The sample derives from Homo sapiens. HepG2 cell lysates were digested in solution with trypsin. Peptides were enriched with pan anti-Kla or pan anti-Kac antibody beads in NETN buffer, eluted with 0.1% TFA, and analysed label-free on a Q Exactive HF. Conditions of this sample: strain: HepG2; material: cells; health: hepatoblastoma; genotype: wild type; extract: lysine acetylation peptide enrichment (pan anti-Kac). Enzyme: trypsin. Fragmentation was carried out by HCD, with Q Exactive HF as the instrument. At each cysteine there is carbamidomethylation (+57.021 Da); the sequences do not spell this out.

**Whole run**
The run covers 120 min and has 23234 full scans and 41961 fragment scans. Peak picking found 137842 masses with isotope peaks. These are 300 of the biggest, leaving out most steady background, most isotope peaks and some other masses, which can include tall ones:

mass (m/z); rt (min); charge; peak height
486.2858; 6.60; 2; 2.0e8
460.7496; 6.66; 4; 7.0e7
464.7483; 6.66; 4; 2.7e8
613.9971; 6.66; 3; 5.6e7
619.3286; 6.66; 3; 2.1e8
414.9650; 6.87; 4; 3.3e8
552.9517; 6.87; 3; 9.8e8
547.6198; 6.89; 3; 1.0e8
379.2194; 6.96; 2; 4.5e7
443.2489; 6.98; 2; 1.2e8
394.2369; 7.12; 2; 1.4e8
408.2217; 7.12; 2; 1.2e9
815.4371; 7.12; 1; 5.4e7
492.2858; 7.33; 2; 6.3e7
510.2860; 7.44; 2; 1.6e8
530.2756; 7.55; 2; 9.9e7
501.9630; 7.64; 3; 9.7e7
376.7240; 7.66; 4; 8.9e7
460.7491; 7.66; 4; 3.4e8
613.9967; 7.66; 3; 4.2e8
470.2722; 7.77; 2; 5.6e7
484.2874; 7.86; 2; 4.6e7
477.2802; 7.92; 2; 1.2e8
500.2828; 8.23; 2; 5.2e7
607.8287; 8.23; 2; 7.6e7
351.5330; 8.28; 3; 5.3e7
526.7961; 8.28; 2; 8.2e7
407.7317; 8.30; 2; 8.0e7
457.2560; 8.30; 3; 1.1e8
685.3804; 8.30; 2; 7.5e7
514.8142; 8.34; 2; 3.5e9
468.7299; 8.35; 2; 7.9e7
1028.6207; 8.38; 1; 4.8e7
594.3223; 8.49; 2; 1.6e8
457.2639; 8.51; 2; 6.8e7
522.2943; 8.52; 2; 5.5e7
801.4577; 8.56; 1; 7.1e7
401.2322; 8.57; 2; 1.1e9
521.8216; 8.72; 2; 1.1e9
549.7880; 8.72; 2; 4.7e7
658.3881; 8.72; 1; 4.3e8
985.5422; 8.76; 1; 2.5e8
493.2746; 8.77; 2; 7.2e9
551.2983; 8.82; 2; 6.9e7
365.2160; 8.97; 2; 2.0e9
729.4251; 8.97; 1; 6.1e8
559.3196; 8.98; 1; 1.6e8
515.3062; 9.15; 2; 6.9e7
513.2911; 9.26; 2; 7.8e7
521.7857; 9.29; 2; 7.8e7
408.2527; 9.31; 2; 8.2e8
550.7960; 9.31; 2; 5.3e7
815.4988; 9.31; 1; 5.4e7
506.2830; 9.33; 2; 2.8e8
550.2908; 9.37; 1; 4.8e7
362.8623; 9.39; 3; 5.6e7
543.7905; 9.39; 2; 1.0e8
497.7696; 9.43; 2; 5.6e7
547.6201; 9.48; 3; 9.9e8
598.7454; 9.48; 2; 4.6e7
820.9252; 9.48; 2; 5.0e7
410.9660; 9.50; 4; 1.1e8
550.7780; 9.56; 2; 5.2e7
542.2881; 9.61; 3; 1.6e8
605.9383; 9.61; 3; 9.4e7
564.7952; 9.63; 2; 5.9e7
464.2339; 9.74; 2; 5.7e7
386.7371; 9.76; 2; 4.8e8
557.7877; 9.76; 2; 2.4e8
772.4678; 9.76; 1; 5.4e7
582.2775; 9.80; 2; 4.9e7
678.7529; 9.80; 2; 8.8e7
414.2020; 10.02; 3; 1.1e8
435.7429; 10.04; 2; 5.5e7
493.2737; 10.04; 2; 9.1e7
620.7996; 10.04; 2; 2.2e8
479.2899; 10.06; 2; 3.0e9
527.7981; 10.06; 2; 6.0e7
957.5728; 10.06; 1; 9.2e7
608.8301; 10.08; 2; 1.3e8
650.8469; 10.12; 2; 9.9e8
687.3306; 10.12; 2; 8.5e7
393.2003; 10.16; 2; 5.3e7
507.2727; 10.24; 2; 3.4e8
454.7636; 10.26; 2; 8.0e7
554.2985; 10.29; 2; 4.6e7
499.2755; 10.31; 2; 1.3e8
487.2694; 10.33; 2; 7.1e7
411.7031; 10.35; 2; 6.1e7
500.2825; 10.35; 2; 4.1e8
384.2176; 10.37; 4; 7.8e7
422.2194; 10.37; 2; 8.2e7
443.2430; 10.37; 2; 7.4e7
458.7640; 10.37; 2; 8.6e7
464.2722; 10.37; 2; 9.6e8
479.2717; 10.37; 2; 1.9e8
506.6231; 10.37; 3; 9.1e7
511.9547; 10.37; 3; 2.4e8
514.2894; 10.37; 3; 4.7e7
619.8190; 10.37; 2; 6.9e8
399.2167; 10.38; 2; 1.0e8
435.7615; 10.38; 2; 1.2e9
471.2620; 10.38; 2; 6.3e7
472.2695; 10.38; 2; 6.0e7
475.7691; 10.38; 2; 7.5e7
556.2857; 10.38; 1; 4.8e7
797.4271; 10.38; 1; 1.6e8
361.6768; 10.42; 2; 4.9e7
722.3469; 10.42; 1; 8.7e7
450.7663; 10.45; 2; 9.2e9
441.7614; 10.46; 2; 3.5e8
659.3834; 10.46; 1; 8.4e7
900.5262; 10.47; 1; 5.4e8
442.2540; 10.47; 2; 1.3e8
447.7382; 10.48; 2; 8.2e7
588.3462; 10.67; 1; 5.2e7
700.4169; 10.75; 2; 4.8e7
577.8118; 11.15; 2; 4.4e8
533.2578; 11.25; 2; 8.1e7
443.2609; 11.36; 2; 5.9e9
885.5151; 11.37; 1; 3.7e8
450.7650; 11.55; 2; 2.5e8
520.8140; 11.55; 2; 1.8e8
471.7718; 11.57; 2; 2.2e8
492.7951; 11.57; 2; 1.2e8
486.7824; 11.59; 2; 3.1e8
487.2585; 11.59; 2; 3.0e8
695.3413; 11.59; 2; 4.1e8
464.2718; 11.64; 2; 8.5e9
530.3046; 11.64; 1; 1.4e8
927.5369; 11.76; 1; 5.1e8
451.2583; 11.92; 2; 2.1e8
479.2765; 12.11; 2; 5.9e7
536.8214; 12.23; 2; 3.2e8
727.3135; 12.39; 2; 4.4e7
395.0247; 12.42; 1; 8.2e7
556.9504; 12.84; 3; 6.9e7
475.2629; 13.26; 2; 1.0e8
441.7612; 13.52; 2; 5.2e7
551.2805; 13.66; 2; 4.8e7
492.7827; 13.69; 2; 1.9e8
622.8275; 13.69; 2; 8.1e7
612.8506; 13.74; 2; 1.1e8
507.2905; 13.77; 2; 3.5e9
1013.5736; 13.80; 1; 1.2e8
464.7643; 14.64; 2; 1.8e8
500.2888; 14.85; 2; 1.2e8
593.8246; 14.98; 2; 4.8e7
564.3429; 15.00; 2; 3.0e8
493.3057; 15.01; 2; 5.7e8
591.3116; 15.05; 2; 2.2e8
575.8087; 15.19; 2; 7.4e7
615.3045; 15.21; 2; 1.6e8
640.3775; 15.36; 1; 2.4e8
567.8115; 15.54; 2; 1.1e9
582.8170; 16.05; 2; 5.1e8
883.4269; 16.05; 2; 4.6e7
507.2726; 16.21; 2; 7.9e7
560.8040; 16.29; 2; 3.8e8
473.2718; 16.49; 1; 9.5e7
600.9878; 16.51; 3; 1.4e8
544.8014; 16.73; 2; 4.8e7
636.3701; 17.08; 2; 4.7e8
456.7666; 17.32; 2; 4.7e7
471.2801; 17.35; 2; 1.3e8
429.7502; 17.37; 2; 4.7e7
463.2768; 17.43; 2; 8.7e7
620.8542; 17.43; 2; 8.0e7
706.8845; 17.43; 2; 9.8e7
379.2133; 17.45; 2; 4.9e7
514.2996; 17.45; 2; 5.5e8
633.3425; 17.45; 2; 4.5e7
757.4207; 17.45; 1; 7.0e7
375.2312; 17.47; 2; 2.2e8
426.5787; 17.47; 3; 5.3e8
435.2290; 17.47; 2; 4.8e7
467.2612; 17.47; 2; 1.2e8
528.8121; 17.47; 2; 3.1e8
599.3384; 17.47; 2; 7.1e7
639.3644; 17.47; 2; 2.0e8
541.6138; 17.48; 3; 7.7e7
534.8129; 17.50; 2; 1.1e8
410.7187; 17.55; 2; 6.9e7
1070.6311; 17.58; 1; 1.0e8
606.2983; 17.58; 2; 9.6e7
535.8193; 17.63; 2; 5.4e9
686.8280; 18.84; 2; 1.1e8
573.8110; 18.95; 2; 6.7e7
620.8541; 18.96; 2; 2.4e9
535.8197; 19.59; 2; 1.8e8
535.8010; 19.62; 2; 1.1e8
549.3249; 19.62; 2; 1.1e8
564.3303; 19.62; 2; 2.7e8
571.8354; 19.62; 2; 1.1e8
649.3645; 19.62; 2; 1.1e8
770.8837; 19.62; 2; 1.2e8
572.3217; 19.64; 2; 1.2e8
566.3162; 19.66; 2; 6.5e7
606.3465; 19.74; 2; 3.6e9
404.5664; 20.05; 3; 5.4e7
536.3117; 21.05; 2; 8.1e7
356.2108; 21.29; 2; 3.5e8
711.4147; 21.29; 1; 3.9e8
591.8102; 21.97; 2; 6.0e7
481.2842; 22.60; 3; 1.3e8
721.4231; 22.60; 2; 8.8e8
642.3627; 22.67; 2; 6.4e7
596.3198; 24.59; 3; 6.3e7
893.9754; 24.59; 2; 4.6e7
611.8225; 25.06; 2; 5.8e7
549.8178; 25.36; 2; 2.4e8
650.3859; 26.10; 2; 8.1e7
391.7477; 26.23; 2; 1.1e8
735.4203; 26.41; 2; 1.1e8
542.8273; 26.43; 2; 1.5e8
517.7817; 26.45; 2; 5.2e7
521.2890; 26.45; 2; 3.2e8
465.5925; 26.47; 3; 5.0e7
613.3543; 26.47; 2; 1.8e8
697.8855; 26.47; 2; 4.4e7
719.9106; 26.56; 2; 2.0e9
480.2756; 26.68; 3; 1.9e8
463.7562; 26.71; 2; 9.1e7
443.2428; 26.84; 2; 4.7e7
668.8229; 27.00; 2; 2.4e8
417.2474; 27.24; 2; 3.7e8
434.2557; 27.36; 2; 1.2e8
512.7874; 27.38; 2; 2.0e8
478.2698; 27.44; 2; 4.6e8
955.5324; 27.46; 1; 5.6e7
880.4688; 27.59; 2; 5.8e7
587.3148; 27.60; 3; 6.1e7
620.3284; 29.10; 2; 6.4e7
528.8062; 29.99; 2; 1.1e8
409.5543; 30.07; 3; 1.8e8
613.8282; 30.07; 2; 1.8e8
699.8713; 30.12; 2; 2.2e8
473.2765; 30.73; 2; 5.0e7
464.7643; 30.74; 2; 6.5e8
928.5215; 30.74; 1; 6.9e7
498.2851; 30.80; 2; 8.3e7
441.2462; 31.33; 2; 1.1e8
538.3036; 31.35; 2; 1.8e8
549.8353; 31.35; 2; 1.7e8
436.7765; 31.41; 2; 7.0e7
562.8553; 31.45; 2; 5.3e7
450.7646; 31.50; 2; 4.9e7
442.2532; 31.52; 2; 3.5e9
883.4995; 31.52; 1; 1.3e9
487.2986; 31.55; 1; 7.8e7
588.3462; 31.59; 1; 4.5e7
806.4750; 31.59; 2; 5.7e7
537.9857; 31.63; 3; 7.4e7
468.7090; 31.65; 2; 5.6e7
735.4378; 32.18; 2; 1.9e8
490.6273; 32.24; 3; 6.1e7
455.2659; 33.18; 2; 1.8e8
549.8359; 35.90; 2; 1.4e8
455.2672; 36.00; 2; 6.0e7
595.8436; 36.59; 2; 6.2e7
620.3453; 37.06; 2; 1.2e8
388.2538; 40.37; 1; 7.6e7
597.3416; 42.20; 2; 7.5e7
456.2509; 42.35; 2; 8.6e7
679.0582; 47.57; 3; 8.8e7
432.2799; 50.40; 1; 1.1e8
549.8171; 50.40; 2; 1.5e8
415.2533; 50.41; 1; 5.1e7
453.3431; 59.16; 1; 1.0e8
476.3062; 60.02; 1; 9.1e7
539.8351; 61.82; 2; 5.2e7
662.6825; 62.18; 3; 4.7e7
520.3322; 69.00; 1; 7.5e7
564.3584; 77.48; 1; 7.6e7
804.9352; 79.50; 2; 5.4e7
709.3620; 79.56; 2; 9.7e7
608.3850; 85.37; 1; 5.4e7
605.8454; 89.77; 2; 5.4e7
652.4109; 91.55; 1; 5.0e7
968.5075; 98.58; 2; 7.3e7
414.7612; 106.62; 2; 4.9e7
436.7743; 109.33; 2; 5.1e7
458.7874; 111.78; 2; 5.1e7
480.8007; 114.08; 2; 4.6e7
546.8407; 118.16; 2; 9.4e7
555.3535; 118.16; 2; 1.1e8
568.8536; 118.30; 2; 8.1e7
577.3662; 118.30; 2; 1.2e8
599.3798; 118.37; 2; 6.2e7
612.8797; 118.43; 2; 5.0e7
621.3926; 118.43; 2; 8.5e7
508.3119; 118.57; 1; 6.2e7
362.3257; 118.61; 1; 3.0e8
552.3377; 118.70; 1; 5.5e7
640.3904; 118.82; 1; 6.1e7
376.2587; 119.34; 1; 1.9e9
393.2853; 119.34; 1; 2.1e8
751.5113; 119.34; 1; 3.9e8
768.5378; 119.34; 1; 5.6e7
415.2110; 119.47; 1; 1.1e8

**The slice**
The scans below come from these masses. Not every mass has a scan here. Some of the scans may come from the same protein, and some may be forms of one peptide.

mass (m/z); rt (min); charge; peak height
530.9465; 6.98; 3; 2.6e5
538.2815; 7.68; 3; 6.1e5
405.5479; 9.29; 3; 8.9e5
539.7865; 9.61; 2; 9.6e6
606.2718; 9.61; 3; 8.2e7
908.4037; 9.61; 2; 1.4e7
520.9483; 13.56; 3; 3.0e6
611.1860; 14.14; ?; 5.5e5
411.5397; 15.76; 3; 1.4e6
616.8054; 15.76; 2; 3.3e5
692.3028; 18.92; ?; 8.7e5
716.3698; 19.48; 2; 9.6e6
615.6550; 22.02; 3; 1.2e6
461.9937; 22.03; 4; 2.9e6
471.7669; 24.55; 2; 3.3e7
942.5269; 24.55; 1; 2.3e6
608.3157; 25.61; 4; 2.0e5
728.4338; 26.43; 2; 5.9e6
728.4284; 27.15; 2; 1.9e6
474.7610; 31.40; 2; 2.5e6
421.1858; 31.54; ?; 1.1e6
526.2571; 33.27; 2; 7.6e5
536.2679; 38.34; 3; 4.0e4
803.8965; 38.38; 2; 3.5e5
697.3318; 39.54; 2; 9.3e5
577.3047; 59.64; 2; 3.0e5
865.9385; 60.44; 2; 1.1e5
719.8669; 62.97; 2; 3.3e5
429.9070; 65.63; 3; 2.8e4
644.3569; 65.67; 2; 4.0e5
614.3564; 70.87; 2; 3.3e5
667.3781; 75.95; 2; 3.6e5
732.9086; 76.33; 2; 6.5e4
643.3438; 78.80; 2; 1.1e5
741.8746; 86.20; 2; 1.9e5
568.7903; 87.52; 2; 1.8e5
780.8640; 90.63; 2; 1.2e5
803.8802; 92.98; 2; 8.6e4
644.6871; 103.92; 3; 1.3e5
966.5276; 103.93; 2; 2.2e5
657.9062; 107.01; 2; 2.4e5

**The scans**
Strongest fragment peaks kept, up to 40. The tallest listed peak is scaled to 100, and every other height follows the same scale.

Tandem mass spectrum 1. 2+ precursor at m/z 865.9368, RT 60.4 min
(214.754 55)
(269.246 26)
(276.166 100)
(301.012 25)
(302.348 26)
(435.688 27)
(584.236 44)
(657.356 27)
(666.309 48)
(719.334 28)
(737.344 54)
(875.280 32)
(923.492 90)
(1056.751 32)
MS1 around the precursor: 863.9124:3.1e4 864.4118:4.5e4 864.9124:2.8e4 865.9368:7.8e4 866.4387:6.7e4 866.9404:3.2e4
Annotated peaks: 276.166 -> y2 +TR, 923.492 -> y8, 666.309 -> b5, 737.344 -> b6 +A, 719.334 -> b6-H2O
Possible peptides:
1. [Acetyl]-AMHNK[Acetyl]AAPPQIPDTR [favoured]

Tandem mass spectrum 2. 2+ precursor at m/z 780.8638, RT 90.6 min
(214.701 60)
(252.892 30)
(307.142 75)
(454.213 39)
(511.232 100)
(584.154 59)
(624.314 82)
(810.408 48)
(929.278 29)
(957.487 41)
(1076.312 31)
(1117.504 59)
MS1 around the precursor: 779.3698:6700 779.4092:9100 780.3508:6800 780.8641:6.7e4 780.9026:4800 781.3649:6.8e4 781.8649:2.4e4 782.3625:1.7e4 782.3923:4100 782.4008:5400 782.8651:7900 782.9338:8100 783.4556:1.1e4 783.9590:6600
Annotated peaks: 307.142 -> y2 +CK, 454.213 -> y3 +F, 511.232 -> y4 +G, 624.314 -> y5 +L, 810.408 -> y7 +SV, 957.487 -> y8 +F, 1117.504 -> y9 +C
Possible peptides:
1. SEGK[Acetyl]CFSVLGFCK [secure]

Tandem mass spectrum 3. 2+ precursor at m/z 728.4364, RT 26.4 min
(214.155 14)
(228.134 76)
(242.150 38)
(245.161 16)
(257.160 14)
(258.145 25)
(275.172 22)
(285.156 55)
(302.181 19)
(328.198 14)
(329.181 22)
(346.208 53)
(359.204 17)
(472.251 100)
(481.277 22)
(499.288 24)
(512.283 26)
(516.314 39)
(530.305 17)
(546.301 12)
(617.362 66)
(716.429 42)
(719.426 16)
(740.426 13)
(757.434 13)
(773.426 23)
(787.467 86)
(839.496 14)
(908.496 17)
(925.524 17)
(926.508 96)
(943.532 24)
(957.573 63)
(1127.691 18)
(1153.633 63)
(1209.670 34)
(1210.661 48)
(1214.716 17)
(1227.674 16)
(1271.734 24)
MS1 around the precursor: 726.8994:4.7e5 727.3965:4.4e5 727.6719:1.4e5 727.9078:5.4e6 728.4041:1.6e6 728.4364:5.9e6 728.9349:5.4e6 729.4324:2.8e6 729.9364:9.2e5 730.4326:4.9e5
Annotated peaks: 516.314 -> y4, 716.429 -> y5 +K[Lactyl], 787.467 -> y6 +A, 957.573 -> y8 +LG, 258.145 -> b3 +SVA, 329.181 -> b4 +A, 499.288 -> b6 +VA, 740.426 -> b9 +LGA, 481.277 -> b6-H2O, 719.426 -> prec-H2O²⁺, 242.150 -> int. VAA
Possible peptides:
1. SVAAVALGAK[Lactyl]VLER [uncertain]

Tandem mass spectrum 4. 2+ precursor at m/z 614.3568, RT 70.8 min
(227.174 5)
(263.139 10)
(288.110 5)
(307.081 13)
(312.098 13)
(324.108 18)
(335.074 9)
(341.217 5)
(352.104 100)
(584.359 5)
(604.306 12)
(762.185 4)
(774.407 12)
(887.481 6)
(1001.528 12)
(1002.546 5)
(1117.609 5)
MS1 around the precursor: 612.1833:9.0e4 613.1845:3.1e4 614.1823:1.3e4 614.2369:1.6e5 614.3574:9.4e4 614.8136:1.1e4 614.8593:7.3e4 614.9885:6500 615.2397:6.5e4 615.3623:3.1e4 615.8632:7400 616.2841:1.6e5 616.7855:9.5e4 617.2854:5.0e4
Annotated peaks: 604.306 -> y5, 774.407 -> y6 +K[Acetyl], 887.481 -> y7 +L, 1001.528 -> y8 +N, 227.174 -> b2 +LL, 341.217 -> b3 +N
Possible peptides:
1. LLNLK[Acetyl]NDSLR [probable]

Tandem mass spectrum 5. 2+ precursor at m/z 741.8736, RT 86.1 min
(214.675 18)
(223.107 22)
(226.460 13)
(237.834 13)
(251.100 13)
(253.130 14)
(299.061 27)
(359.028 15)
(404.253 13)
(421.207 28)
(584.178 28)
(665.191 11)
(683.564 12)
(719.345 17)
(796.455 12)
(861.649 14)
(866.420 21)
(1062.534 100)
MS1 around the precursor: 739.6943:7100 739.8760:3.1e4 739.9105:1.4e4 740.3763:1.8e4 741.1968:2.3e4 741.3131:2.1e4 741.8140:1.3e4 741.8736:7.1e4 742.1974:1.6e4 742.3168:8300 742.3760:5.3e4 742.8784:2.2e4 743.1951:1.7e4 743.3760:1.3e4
Annotated peaks: 719.345 -> y6, 866.420 -> y7 +F, 1062.534 -> y9 +PV, 251.100 -> b2 +SY, 421.207 -> b3 +K[Acetyl], 223.107 -> a2
Possible peptides:
1. SYK[Acetyl]PVFWSPSSR [probable]

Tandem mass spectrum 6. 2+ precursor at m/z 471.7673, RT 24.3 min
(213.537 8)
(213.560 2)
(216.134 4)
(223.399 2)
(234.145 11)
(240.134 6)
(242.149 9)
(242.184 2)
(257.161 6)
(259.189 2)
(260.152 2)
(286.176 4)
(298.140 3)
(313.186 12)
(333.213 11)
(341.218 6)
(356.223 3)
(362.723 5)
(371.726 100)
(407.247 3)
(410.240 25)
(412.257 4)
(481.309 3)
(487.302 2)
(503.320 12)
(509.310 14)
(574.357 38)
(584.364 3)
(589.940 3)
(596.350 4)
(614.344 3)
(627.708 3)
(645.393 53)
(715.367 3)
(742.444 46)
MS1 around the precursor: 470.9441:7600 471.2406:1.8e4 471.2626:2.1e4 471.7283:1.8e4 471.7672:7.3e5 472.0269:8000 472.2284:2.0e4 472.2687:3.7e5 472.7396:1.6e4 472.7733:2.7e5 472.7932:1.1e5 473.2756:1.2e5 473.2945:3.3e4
Annotated peaks: 234.145 -> y2 +SK, 333.213 -> y3 +V, 503.320 -> y4 +K[Acetyl], 574.357 -> y5 +A, 645.393 -> y6 +A, 742.444 -> y7 +P, 371.726 -> y7²⁺, 407.247 -> y8²⁺ +A, 298.140 -> b3 +[Acetyl]-SAP, 216.134 -> y2-H2O, 362.723 -> y7-H2O²⁺, 240.134 -> int. APA, 242.149 -> int. AK[Acetyl], 313.186 -> int. AAK[Acetyl], 341.218 -> int. AK[Acetyl]V, 410.240 -> int. PAAK[Acetyl], 412.257 -> int. AAK[Acetyl]V, 509.310 -> int. PAAK[Acetyl]V
Possible peptides:
1. [Acetyl]-SAPAAK[Acetyl]VSK [secure]

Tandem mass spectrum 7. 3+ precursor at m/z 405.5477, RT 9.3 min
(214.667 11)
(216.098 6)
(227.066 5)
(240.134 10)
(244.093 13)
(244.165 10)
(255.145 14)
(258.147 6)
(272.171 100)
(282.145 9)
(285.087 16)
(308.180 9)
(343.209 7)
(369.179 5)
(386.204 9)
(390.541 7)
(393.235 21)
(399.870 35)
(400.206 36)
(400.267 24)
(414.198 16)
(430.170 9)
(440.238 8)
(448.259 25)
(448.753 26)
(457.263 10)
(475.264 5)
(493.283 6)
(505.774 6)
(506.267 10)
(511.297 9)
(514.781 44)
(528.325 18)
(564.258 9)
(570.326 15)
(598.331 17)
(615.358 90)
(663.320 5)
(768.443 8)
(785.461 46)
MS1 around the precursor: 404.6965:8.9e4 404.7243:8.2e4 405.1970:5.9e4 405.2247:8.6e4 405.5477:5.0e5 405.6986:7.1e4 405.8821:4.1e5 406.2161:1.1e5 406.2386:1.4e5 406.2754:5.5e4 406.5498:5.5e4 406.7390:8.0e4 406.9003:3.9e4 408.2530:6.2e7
Annotated peaks: 272.171 -> y2 +PR, 400.267 -> y3 +K, 528.325 -> y4 +Q, 615.358 -> y5 +S, 308.180 -> y5²⁺, 785.461 -> y6 +K[Acetyl], 393.235 -> y6²⁺, 457.263 -> y7²⁺ +Q, 514.781 -> y8²⁺ +D, 430.170 -> b3 +WDQ, 255.145 -> y2-NH3, 511.297 -> y4-NH3, 598.331 -> y5-NH3, 768.443 -> y6-NH3, 448.259 -> y7-H2O²⁺, 448.753 -> y7-NH3²⁺, 505.774 -> y8-H2O²⁺, 506.267 -> y8-NH3²⁺, 399.870 -> prec-NH3³⁺, 216.098 -> int. SQ, 240.134 -> int. K[Acetyl]S-H2O, 244.093 -> int. DQ, 258.147 -> int. K[Acetyl]S, 386.204 -> int. QK[Acetyl]S, 414.198 -> int. DQK[Acetyl], 400.206 -> prec-NH3³⁺ M+1
Possible peptides:
1. WDQK[Acetyl]SQKPR [secure]

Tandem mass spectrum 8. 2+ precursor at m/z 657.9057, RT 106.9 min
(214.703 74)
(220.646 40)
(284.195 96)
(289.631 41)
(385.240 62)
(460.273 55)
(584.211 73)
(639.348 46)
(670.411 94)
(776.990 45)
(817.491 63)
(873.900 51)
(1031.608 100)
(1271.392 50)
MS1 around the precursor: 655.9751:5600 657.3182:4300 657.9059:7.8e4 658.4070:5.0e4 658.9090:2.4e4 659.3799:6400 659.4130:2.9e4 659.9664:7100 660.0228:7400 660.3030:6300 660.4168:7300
Annotated peaks: 460.273 -> y4, 670.411 -> y6 +PL, 1031.608 -> y9 +TLF, 284.195 -> b2 +IK[Acetyl], 385.240 -> b3 +T
Possible peptides:
1. IK[Acetyl]TLFPLIEAK [secure]

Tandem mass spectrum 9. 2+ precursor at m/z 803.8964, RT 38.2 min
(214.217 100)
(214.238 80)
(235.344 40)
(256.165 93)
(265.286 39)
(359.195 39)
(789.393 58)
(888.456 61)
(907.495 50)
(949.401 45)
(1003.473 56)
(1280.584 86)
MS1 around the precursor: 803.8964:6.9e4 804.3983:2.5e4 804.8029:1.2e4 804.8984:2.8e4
Annotated peaks: 789.393 -> y6, 888.456 -> y7 +V, 1003.473 -> y8 +D, 1280.584 -> y11 +GGY, 256.165 -> b3 +ALA
Possible peptides:
1. ALAAGGYDVEK[Acetyl]NNSR [probable]

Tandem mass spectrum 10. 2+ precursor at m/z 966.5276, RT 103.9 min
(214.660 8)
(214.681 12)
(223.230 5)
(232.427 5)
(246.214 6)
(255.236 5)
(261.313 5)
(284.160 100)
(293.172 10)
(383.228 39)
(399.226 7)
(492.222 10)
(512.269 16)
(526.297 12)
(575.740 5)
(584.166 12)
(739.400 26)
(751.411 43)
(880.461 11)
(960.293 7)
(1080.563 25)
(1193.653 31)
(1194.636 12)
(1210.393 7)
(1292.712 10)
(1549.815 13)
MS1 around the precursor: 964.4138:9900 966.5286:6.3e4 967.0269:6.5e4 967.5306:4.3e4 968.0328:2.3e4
Annotated peaks: 526.297 -> y4, 751.411 -> y6 +PQ, 880.461 -> y7 +E, 1080.563 -> y9 +SL, 1193.653 -> y10 +L, 1292.712 -> y11 +V, 1549.815 -> y13 +EQ, 284.160 -> b2 +[Acetyl]-AK[Acetyl], 383.228 -> b3 +V, 512.269 -> b4 +E, 739.400 -> b6 +QV, 399.226 -> int. K[Acetyl]VE, 492.222 -> int. EPQH
Possible peptides:
1. [Acetyl]-AK[Acetyl]VEQVLSLEPQHELK [secure]

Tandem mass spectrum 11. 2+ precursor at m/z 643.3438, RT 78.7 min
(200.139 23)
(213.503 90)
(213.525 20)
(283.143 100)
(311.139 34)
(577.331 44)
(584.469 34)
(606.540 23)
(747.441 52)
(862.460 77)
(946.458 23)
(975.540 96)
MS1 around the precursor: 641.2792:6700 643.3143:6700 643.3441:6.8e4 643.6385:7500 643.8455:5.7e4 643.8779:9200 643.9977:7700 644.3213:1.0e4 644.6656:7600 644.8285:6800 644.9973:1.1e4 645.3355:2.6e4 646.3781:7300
Annotated peaks: 577.331 -> y5, 747.441 -> y6 +K[Acetyl], 862.460 -> y7 +D, 975.540 -> y8 +L, 311.139 -> b2 +YF, 283.143 -> a2
Possible peptides:
1. YFLDK[Acetyl]TLTSR [probable]

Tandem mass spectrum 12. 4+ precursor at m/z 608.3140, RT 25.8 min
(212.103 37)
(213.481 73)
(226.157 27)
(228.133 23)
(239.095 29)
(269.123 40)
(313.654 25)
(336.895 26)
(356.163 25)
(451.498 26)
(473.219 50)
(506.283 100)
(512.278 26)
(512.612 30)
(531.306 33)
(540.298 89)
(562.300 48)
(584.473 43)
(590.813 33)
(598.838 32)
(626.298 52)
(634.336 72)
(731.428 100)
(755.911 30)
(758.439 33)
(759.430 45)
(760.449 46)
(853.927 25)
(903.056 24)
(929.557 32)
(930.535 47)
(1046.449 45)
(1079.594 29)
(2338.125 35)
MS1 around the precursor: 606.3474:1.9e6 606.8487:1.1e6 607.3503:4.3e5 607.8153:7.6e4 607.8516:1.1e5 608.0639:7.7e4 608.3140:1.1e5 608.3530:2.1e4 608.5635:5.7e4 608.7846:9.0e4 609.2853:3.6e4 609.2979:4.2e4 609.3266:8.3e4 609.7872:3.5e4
Annotated peaks: 506.283 -> y4, 731.428 -> y6 +PK, 1079.594 -> y10, 540.298 -> y10²⁺, 590.813 -> y11²⁺ +T, 634.336 -> y12²⁺ +S, 512.278 -> y15³⁺ +PGL, 626.298 -> b6, 313.654 -> b6²⁺, 562.300 -> b6-CH4SO, 212.103 -> int. PGG, 269.123 -> int. PGGG, 512.612 -> y15³⁺ M+1
Possible peptides:
1. M[Oxidation]PGGPK[Acetyl]PGGGPGLSTPGGHPKPPHR selected as M+2 [probable]

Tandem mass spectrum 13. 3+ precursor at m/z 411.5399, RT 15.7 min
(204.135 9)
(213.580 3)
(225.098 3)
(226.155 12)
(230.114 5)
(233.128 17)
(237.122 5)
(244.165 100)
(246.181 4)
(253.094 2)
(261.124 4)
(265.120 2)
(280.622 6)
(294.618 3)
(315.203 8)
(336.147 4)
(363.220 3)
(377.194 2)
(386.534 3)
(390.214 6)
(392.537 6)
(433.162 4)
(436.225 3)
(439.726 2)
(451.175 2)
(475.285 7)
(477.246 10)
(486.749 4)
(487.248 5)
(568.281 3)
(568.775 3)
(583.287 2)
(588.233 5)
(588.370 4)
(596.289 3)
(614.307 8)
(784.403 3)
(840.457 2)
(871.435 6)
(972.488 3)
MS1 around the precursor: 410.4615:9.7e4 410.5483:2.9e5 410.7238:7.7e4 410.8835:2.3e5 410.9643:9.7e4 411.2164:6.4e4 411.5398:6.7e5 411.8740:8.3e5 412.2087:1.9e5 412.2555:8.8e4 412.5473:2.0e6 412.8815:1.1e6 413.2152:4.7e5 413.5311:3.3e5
Annotated peaks: 204.135 -> y2 +GK, 390.214 -> y3 +W, 477.246 -> y4 +S, 614.307 -> y5 +H, 436.225 -> y7²⁺ +SK[Acetyl], 972.488 -> y8 +T, 486.749 -> y8²⁺, 568.281 -> y9²⁺ +Y, 261.124 -> b2 +PY, 596.289 -> y5-H2O, 233.128 -> a2, 487.248 -> y8²⁺ M+1
Possible peptides:
1. PYTSK[Acetyl]HSWGK [secure]

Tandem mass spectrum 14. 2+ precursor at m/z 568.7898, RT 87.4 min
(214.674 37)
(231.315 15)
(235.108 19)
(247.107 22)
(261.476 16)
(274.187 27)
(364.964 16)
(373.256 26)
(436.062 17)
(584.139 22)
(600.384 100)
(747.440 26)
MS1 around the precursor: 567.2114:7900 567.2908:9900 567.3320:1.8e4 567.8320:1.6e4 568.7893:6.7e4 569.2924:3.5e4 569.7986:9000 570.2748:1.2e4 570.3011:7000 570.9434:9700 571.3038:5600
Annotated peaks: 274.187 -> y2 +VR, 373.256 -> y3 +V, 600.384 -> y5 +GK[Acetyl], 747.440 -> y6 +F, 247.107 -> a2
Possible peptides:
1. [Gln->pyro-Glu]-QYDFGK[Acetyl]VVR [secure]

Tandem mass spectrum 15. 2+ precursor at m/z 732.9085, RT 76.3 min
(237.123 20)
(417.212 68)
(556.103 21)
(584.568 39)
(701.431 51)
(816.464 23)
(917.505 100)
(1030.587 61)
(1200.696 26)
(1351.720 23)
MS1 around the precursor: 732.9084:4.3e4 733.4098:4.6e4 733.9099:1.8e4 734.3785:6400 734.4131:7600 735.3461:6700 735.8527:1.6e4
Annotated peaks: 701.431 -> y6, 816.464 -> y7 +D, 917.505 -> y8 +T, 1030.587 -> y9 +L, 1200.696 -> y10 +K[Acetyl], 417.212 -> b3-H2O, 237.123 -> a2
Possible peptides:
1. YTK[Acetyl]LTDAQILTR [probable]

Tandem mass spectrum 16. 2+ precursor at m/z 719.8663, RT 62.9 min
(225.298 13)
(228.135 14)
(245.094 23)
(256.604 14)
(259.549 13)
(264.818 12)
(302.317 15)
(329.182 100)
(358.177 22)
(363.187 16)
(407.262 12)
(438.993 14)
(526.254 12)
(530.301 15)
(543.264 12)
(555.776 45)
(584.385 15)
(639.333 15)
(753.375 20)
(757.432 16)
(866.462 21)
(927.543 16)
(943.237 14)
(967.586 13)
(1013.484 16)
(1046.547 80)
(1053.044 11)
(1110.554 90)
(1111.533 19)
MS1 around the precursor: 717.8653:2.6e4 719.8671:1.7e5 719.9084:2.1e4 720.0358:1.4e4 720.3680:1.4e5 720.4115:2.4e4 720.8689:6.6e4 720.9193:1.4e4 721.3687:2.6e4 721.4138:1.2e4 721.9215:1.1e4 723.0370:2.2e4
Annotated peaks: 363.187 -> y3 +TDK, 526.254 -> y4 +Y, 639.333 -> y5 +L, 753.375 -> y6 +N, 866.462 -> y7 +I, 1013.484 -> y8 +M[Oxidation], 1110.554 -> y9 +P, 555.776 -> y9²⁺, 329.182 -> b3 +TGK[Acetyl], 1046.547 -> y9-CH4SO, 228.135 -> int. GK[Acetyl], 245.094 -> int. PM[Oxidation], 358.177 -> int. PM[Oxidation]I
Possible peptides:
1. TGK[Acetyl]PM[Oxidation]INLYTDK [secure]

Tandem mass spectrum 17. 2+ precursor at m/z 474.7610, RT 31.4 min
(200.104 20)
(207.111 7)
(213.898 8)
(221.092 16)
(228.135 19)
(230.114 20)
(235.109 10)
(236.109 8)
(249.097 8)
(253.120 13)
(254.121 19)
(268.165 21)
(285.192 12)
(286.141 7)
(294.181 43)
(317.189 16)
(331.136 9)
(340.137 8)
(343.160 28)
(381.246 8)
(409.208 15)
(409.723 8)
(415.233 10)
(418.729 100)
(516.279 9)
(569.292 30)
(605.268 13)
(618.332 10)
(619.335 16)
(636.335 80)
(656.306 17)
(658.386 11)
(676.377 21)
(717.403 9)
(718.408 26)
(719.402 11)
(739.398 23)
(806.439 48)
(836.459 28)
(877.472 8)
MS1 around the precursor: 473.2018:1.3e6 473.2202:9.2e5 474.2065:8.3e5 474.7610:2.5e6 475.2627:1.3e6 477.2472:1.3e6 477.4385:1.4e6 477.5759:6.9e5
Annotated peaks: 294.181 -> y2 +FK, 409.208 -> y3 +D, 636.335 -> y5 +GK[Acetyl], 806.439 -> y7 +GI, 877.472 -> y8 +A, 200.104 -> b3 +AAG, 228.135 -> int. GIG, 343.160 -> int. GK[Acetyl]D
Possible peptides:
1. AAGIGK[Acetyl]DFK [secure]

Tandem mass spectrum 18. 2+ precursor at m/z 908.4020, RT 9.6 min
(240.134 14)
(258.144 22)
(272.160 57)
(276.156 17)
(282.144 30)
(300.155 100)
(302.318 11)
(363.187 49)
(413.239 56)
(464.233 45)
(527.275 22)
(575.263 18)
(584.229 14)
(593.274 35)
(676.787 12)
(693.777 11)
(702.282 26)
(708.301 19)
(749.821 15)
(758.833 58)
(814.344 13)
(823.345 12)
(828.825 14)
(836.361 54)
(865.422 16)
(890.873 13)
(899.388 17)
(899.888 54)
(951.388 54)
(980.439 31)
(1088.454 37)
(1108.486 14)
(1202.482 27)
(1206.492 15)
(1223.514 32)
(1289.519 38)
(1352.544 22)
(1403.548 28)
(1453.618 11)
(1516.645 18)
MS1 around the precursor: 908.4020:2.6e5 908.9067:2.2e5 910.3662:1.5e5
Annotated peaks: 276.156 -> y2 +EK, 363.187 -> y3 +S, 464.233 -> y4 +T, 593.274 -> y5 +E, 708.301 -> y6 +D, 836.361 -> y8 +GA, 951.388 -> y9 +D, 1088.454 -> y10 +H, 1202.482 -> y11 +N, 1289.519 -> y12 +S, 1403.548 -> y13 +N, 702.282 -> y13²⁺, 1516.645 -> y14 +L, 758.833 -> y14²⁺, 823.345 -> y15²⁺ +E, 300.155 -> b2 +[Acetyl]-KE, 413.239 -> b3 +L, 527.275 -> b4 +N, 865.422 -> b7 +SNH, 980.439 -> b8 +D, 1108.486 -> b10 +GA, 1223.514 -> b11 +D, 676.787 -> b12²⁺ +E, 1453.618 -> b13 +T, 258.144 -> y2-H2O, 575.263 -> y5-H2O, 693.777 -> y13-NH3²⁺, 749.821 -> y14-H2O²⁺, 814.344 -> y15-H2O²⁺, 282.144 -> b2-H2O, 1206.492 -> b11-NH3, 272.160 -> a2, 899.388 -> prec-H2O²⁺, 899.888 -> prec-NH3²⁺
Possible peptides:
1. [Acetyl]-KELNSNHDGADETSEK [uncertain]
2. K[Acetyl]ELNSNHDGADETSEK [uncertain]

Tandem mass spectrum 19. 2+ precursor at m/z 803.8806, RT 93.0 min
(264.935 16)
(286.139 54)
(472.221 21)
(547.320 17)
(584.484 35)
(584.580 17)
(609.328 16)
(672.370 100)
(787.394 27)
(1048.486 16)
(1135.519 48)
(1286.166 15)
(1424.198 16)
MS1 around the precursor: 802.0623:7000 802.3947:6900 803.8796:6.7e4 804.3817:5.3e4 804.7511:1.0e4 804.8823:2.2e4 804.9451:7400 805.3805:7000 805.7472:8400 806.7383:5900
Annotated peaks: 672.370 -> y6, 787.394 -> y7 +D, 1048.486 -> y9 +NF, 1135.519 -> y10 +S, 286.139 -> b2 +DK[Acetyl], 472.221 -> b3 +W
Possible peptides:
1. DK[Acetyl]WSNFDPTGLER [probable]
2. [Acetyl]-DKWSNFDPTGLER [outside chance]

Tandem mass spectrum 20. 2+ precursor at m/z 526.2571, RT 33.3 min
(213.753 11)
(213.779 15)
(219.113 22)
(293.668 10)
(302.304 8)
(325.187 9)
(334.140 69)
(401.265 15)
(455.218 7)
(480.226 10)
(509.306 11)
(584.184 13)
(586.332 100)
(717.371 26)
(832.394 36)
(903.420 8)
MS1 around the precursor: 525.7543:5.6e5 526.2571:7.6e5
Annotated peaks: 586.332 -> y5, 293.668 -> y5²⁺, 717.371 -> y6 +M, 832.394 -> y7 +D, 219.113 -> b2 +FA, 334.140 -> b3 +D, 325.187 -> int. PGK[Acetyl]
Possible peptides:
1. FADMPGK[Acetyl]SR selected as M+1 [secure]

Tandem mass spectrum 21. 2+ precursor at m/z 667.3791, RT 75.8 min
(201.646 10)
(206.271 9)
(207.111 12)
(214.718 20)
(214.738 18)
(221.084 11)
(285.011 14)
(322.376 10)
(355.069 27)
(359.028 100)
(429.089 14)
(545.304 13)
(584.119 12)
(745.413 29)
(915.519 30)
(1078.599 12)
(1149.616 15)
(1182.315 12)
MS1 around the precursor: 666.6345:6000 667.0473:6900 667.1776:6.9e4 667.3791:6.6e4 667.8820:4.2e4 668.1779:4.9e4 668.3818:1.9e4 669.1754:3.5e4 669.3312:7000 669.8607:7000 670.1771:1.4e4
Annotated peaks: 545.304 -> y4, 745.413 -> y6 +SI, 915.519 -> y7 +K[Acetyl], 1149.616 -> y9 +AY
Possible peptides:
1. IAAYK[Acetyl]SILQER [secure]

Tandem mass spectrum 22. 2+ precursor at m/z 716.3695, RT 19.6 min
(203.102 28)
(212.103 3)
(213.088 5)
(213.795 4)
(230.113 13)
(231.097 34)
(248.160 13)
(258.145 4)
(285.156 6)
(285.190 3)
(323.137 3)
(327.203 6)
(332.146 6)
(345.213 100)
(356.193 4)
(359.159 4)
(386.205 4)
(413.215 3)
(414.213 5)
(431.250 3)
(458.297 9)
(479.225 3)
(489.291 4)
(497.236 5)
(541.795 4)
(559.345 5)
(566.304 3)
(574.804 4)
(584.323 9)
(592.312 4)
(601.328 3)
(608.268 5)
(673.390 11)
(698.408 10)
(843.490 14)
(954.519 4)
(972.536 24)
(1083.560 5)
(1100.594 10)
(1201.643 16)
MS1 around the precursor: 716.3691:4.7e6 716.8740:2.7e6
Annotated peaks: 248.160 -> y2 +TK, 345.213 -> y3 +P, 458.297 -> y4 +L, 559.345 -> y5 +T, 673.390 -> y6 +N, 843.490 -> y7 +K[Acetyl], 972.536 -> y8 +E, 1100.594 -> y9 +Q, 1201.643 -> y10 +T, 601.328 -> y10²⁺, 231.097 -> b2 +TE, 332.146 -> b3 +T, 327.203 -> y3-H2O, 954.519 -> y8-H2O, 1083.560 -> y9-NH3, 541.795 -> y9-H2O²⁺, 213.088 -> b2-H2O, 203.102 -> a2, 212.103 -> int. TQ-H2O, 230.113 -> int. TQ, 285.156 -> int. K[Acetyl]N, 359.159 -> int. ETQ, 386.205 -> int. K[Acetyl]NT
Possible peptides:
1. TETQEK[Acetyl]NTLPTK [secure]

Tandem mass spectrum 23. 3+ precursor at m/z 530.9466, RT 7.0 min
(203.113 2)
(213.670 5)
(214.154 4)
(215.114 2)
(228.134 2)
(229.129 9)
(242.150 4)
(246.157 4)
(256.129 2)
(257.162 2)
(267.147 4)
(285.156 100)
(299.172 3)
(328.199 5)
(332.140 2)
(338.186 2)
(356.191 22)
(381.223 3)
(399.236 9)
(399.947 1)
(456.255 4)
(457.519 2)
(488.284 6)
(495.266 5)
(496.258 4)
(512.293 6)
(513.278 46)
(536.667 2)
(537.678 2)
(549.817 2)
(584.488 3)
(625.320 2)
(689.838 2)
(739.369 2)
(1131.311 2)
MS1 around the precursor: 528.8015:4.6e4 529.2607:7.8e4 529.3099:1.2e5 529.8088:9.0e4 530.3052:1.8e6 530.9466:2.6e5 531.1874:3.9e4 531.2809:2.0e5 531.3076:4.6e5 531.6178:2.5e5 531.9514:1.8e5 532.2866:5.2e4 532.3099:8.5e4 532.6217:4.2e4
Annotated peaks: no ion series assigned
Possible peptides: none found

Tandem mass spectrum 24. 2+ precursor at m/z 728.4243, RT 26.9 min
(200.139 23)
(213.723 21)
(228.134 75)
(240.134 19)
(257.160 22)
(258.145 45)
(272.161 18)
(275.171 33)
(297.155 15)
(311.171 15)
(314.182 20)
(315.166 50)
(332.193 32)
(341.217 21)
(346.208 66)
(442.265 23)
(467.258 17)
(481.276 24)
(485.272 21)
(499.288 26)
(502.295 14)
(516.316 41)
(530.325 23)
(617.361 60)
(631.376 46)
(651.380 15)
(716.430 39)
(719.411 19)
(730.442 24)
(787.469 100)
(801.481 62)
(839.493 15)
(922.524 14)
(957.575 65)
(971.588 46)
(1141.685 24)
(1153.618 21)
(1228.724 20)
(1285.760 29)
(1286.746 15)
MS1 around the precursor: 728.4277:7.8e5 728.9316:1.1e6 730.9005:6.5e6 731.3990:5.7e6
Annotated peaks: 516.316 -> y4, 716.430 -> y5 +K[Lactyl], 787.469 -> y6 +A, 957.575 -> y8 +LG, 258.145 -> b3 +SVA, 499.288 -> b6 +AVA, 240.134 -> b3-H2O, 311.171 -> b4-H2O, 481.276 -> b6-H2O, 651.380 -> b8-H2O, 341.217 -> int. VAAV, 442.265 -> int. LGAK[Lactyl]
Possible peptides:
1. SVAAVALGAK[Lactyl]VLER [uncertain]

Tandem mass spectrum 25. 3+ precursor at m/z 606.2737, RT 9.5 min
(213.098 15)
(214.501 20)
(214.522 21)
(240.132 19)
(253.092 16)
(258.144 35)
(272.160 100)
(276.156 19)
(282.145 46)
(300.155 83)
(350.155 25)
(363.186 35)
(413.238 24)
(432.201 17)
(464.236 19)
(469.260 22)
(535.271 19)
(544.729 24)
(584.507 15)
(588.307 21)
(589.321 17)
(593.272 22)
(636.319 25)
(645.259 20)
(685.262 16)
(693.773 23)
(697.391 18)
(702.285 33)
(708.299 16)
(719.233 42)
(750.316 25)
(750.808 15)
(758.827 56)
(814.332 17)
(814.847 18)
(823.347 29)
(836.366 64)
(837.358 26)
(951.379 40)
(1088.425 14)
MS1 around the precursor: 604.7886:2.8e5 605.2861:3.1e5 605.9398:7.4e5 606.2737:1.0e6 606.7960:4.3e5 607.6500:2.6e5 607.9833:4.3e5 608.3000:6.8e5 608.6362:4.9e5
Annotated peaks: 276.156 -> y2 +EK, 363.186 -> y3 +S, 464.236 -> y4 +T, 593.272 -> y5 +E, 708.299 -> y6 +D, 836.366 -> y8 +GA, 951.379 -> y9 +D, 544.729 -> y10²⁺ +H, 645.259 -> y12²⁺ +SN, 702.285 -> y13²⁺ +N, 758.827 -> y14²⁺ +L, 823.347 -> y15²⁺ +E, 300.155 -> b2 +K[Acetyl]E, 413.238 -> b3 +L, 258.144 -> y2-H2O, 693.773 -> y13-NH3²⁺, 750.316 -> y14-NH3²⁺, 814.332 -> y15-H2O²⁺, 814.847 -> y15-NH3²⁺, 282.145 -> b2-H2O, 272.160 -> a2, 253.092 -> int. HD
Possible peptides:
1. K[Acetyl]ELNSNHDGADETSEK selected as M+1 [secure]

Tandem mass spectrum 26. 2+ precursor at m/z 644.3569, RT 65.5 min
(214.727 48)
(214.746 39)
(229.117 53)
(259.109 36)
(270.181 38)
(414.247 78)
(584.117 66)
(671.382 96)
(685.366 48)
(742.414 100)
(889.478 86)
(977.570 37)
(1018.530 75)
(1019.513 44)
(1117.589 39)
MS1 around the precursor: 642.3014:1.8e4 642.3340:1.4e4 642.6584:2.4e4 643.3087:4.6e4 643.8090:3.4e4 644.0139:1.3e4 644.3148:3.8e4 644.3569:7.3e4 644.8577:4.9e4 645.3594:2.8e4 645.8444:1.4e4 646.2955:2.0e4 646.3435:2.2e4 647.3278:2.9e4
Annotated peaks: 414.247 -> y4, 671.382 -> y6 +SK[Acetyl], 742.414 -> y7 +A, 889.478 -> y8 +F, 1018.530 -> y9 +E, 1117.589 -> y10 +V, 270.181 -> b3 +GIV, 229.117 -> int. VE
Possible peptides:
1. GIVEFASK[Acetyl]PAAR [secure]

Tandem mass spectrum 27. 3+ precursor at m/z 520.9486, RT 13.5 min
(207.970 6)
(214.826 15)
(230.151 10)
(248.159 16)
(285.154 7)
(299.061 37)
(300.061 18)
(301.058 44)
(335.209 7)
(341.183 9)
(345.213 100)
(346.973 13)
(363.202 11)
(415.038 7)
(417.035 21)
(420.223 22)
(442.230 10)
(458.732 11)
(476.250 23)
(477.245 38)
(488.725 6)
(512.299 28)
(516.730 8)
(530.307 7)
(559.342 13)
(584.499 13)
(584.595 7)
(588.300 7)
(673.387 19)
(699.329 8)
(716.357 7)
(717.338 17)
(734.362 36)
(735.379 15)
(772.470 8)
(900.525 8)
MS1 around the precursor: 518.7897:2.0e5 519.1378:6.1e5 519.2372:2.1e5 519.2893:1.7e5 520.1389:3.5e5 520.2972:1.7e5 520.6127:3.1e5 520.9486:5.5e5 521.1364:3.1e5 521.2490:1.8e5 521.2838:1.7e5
Annotated peaks: 248.159 -> y2 +TK, 345.213 -> y3 +P, 559.342 -> y5 +TL, 673.387 -> y6 +N, 716.357 -> y12²⁺, 230.151 -> b2 +KT, 588.300 -> b5 +ETQ, 717.338 -> b6 +E, 341.183 -> b3-H2O, 442.230 -> b4-H2O, 699.329 -> b6-H2O
Possible peptides:
1. KTETQEK[Acetyl]NTLPTK selected as M+1 [secure]

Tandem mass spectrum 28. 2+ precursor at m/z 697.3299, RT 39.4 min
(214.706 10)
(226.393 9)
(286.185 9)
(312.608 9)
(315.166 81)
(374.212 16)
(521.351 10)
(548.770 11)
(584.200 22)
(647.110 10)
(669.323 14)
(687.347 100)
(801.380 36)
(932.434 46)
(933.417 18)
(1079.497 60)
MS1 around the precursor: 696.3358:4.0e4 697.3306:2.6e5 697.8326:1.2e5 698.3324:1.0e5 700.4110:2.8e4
Annotated peaks: 374.212 -> y3 +QAR, 687.347 -> y6 +PTD, 801.380 -> y7 +N, 932.434 -> y8 +M, 1079.497 -> y9 +F, 315.166 -> b3 +SGK[Acetyl], 669.323 -> y6-H2O
Possible peptides:
1. SGK[Acetyl]FMNPTDQAR [probable]

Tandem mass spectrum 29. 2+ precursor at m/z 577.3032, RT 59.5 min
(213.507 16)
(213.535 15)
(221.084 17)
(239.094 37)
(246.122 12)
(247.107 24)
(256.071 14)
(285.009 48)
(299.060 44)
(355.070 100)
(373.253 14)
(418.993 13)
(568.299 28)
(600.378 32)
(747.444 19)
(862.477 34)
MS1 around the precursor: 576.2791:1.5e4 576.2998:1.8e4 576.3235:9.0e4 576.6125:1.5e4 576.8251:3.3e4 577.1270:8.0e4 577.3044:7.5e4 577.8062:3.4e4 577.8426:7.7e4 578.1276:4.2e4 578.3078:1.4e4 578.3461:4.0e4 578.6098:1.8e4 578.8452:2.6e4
Compared with scan 14, the neutral mass is about 17.03 Da heavier. The peaks in common include scan 14's y3, y5 and y6.
Annotated peaks: 373.253 -> y3 +VVR, 600.378 -> y5 +GK[Acetyl], 747.444 -> y6 +F, 862.477 -> y7 +D, 568.299 -> prec-H2O²⁺
Possible peptides:
1. QYDFGK[Acetyl]VVR [secure]

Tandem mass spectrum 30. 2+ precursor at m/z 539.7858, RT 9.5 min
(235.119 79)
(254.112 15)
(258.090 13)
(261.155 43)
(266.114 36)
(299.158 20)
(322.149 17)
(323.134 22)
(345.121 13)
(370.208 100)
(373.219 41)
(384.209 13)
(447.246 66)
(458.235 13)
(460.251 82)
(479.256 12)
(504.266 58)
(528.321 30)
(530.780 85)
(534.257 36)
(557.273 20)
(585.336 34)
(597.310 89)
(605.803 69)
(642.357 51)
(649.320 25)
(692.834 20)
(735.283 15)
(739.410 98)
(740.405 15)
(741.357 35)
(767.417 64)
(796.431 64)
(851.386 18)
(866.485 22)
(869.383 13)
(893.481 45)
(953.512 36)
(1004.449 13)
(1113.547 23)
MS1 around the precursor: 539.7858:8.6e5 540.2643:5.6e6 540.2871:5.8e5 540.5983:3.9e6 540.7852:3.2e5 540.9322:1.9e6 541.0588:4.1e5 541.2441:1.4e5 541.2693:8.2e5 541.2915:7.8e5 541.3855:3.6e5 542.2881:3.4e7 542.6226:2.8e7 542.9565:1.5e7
Annotated peaks: 261.155 -> y3 +GGK, 585.336 -> y6 +GPK[Acetyl], 642.357 -> y7 +G, 739.410 -> y8 +P, 370.208 -> y8²⁺, 796.431 -> y9 +G, 893.481 -> y10 +P, 447.246 -> y10²⁺, 266.114 -> b3-NH3, 322.149 -> b4-H2O, 323.134 -> b4-NH3, 530.780 -> prec-H2O²⁺
Possible peptides:
1. QGPGPGGPK[Acetyl]GGK [secure]

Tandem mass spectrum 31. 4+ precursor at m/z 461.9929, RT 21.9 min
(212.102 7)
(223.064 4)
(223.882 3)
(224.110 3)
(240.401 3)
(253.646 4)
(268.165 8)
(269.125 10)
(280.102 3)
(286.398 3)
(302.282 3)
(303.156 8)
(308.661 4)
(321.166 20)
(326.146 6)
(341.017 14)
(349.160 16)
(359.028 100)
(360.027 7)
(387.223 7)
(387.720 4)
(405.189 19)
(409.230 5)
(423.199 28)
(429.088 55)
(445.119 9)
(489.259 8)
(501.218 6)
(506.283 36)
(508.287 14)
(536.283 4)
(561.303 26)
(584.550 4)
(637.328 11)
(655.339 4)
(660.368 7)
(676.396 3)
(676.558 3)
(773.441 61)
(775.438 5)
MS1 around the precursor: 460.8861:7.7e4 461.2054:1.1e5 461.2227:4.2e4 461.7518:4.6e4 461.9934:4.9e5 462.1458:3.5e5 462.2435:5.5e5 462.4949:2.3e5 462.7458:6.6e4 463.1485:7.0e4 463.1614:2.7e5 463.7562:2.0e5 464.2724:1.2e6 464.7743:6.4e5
Annotated peaks: 409.230 -> y3 +PHR, 506.283 -> y4 +P, 253.646 -> y4²⁺, 676.396 -> y5 +K[Acetyl], 773.441 -> y6 +P, 387.223 -> y6²⁺, 561.303 -> y10²⁺, 655.339 -> y12²⁺ +ST, 212.102 -> b3 +PGG, 269.125 -> b4 +G, 423.199 -> b6 +PG, 536.283 -> b7 +L, 489.259 -> y4-NH3, 405.189 -> b6-H2O, 508.287 -> a7, 268.165 -> int. PK[Acetyl], 349.160 -> int. PGGH
Possible peptides:
1. PGGGPGLSTPGGHPK[Acetyl]PPHR [secure]

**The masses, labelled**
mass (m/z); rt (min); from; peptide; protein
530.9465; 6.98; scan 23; unassigned; -
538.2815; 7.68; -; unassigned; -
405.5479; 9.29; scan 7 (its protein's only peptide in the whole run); WDQK[Acetyl]SQKPR; EIF3D (rests on one peptide)
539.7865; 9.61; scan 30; QGPGPGGPK[Acetyl]GGK; SFPQ
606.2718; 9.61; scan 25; K[Acetyl]ELNSNHDGADETSEK selected as M+1; SET
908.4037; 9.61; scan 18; [Acetyl]-KELNSNHDGADETSEK (site uncertain); SET
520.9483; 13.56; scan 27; KTETQEK[Acetyl]NTLPTK selected as M+1; TMSB10
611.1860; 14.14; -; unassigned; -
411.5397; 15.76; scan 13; PYTSK[Acetyl]HSWGK; NANS
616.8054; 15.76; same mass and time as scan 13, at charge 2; PYTSK[Acetyl]HSWGK; NANS
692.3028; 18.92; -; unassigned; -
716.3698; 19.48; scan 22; TETQEK[Acetyl]NTLPTK; TMSB10
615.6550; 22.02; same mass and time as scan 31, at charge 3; PGGGPGLSTPGGHPK[Acetyl]PPHR; SFPQ
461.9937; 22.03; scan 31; PGGGPGLSTPGGHPK[Acetyl]PPHR; SFPQ
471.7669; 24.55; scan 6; [Acetyl]-SAPAAK[Acetyl]VSK; SET
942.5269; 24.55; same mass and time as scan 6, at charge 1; [Acetyl]-SAPAAK[Acetyl]VSK; SET
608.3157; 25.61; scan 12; M[Oxidation]PGGPK[Acetyl]PGGGPGLSTPGGHPKPPHR selected as M+2; SFPQ
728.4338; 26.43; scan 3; SVAAVALGAK[Lactyl]VLER (only a guess); NANS, if the peptide is right
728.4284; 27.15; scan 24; SVAAVALGAK[Lactyl]VLER (only a guess); NANS, if the peptide is right
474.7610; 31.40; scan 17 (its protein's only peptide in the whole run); AAGIGK[Acetyl]DFK; PRP4K (rests on one peptide)
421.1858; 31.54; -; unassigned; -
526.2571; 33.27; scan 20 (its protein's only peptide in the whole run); FADMPGK[Acetyl]SR selected as M+1; WBP11 (rests on one peptide)
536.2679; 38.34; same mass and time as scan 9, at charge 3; ALAAGGYDVEK[Acetyl]NNSR; H1-5
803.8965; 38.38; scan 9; ALAAGGYDVEK[Acetyl]NNSR; H1-5
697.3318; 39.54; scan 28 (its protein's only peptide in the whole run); SGK[Acetyl]FMNPTDQAR; WBP11 (rests on one peptide)
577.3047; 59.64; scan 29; QYDFGK[Acetyl]VVR; IARS2
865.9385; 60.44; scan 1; [Acetyl]-AMHNK[Acetyl]AAPPQIPDTR (uncertain); MEAF6, if the peptide is right
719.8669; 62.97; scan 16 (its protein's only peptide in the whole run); TGK[Acetyl]PM[Oxidation]INLYTDK; TAF15 (rests on one peptide)
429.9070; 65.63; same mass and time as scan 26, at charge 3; GIVEFASK[Acetyl]PAAR; SFPQ
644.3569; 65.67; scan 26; GIVEFASK[Acetyl]PAAR; SFPQ
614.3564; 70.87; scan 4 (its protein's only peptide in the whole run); LLNLK[Acetyl]NDSLR; TSN (rests on one peptide)
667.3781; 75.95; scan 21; IAAYK[Acetyl]SILQER; XRCC5
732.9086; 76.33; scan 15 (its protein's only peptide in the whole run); YTK[Acetyl]LTDAQILTR; RFC2 (rests on one peptide)
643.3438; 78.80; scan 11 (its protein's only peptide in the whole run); YFLDK[Acetyl]TLTSR; BCKDK (rests on one peptide)
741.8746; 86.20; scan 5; SYK[Acetyl]PVFWSPSSR; IARS2
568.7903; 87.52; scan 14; [Gln->pyro-Glu]-QYDFGK[Acetyl]VVR; IARS2
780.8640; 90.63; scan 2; SEGK[Acetyl]CFSVLGFCK; XRCC5
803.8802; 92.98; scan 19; DK[Acetyl]WSNFDPTGLER (site uncertain); ATAD3A (or a close relative)
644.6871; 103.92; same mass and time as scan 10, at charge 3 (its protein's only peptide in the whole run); [Acetyl]-AK[Acetyl]VEQVLSLEPQHELK; VAPB (rests on one peptide)
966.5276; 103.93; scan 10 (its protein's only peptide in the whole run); [Acetyl]-AK[Acetyl]VEQVLSLEPQHELK; VAPB (rests on one peptide)
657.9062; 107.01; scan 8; IK[Acetyl]TLFPLIEAK; XRCC5

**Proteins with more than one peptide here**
- Scans 2, 8 and 21: 3 peptides of X-ray repair cross-complementing protein 5 (XRCC5, P13010). These scans cover residues 261-271, 335-347 and 533-543 of its 732 residues.
- Scans 5, 14 and 29: 2 peptides of Isoleucine--tRNA ligase, mitochondrial (IARS2, Q9NSE4). These scans cover residues 239-250 and 776-784 of its 1012 residues.
- Scans 6, 18 and 25: 2 peptides of Isoform 2 of Protein SET (SET, Q01105-2). These scans cover residues 2-26 of its 277 residues.
- Scans 12, 26, 30 and 31: 4 peptides of Splicing factor, proline- and glutamine-rich (SFPQ, P23246). These scans cover residues 200-236 and 414-425 of its 707 residues.
- Scans 20 and 28: 2 peptides of WW domain-binding protein 11 (WBP11, Q9Y2W2). These scans cover residues 11-22 and 310-318 of its 641 residues.
- Scans 22 and 27: 2 peptides of Thymosin beta-10 (TMSB10, P63313). These scans cover residues 20-32 of its 44 residues.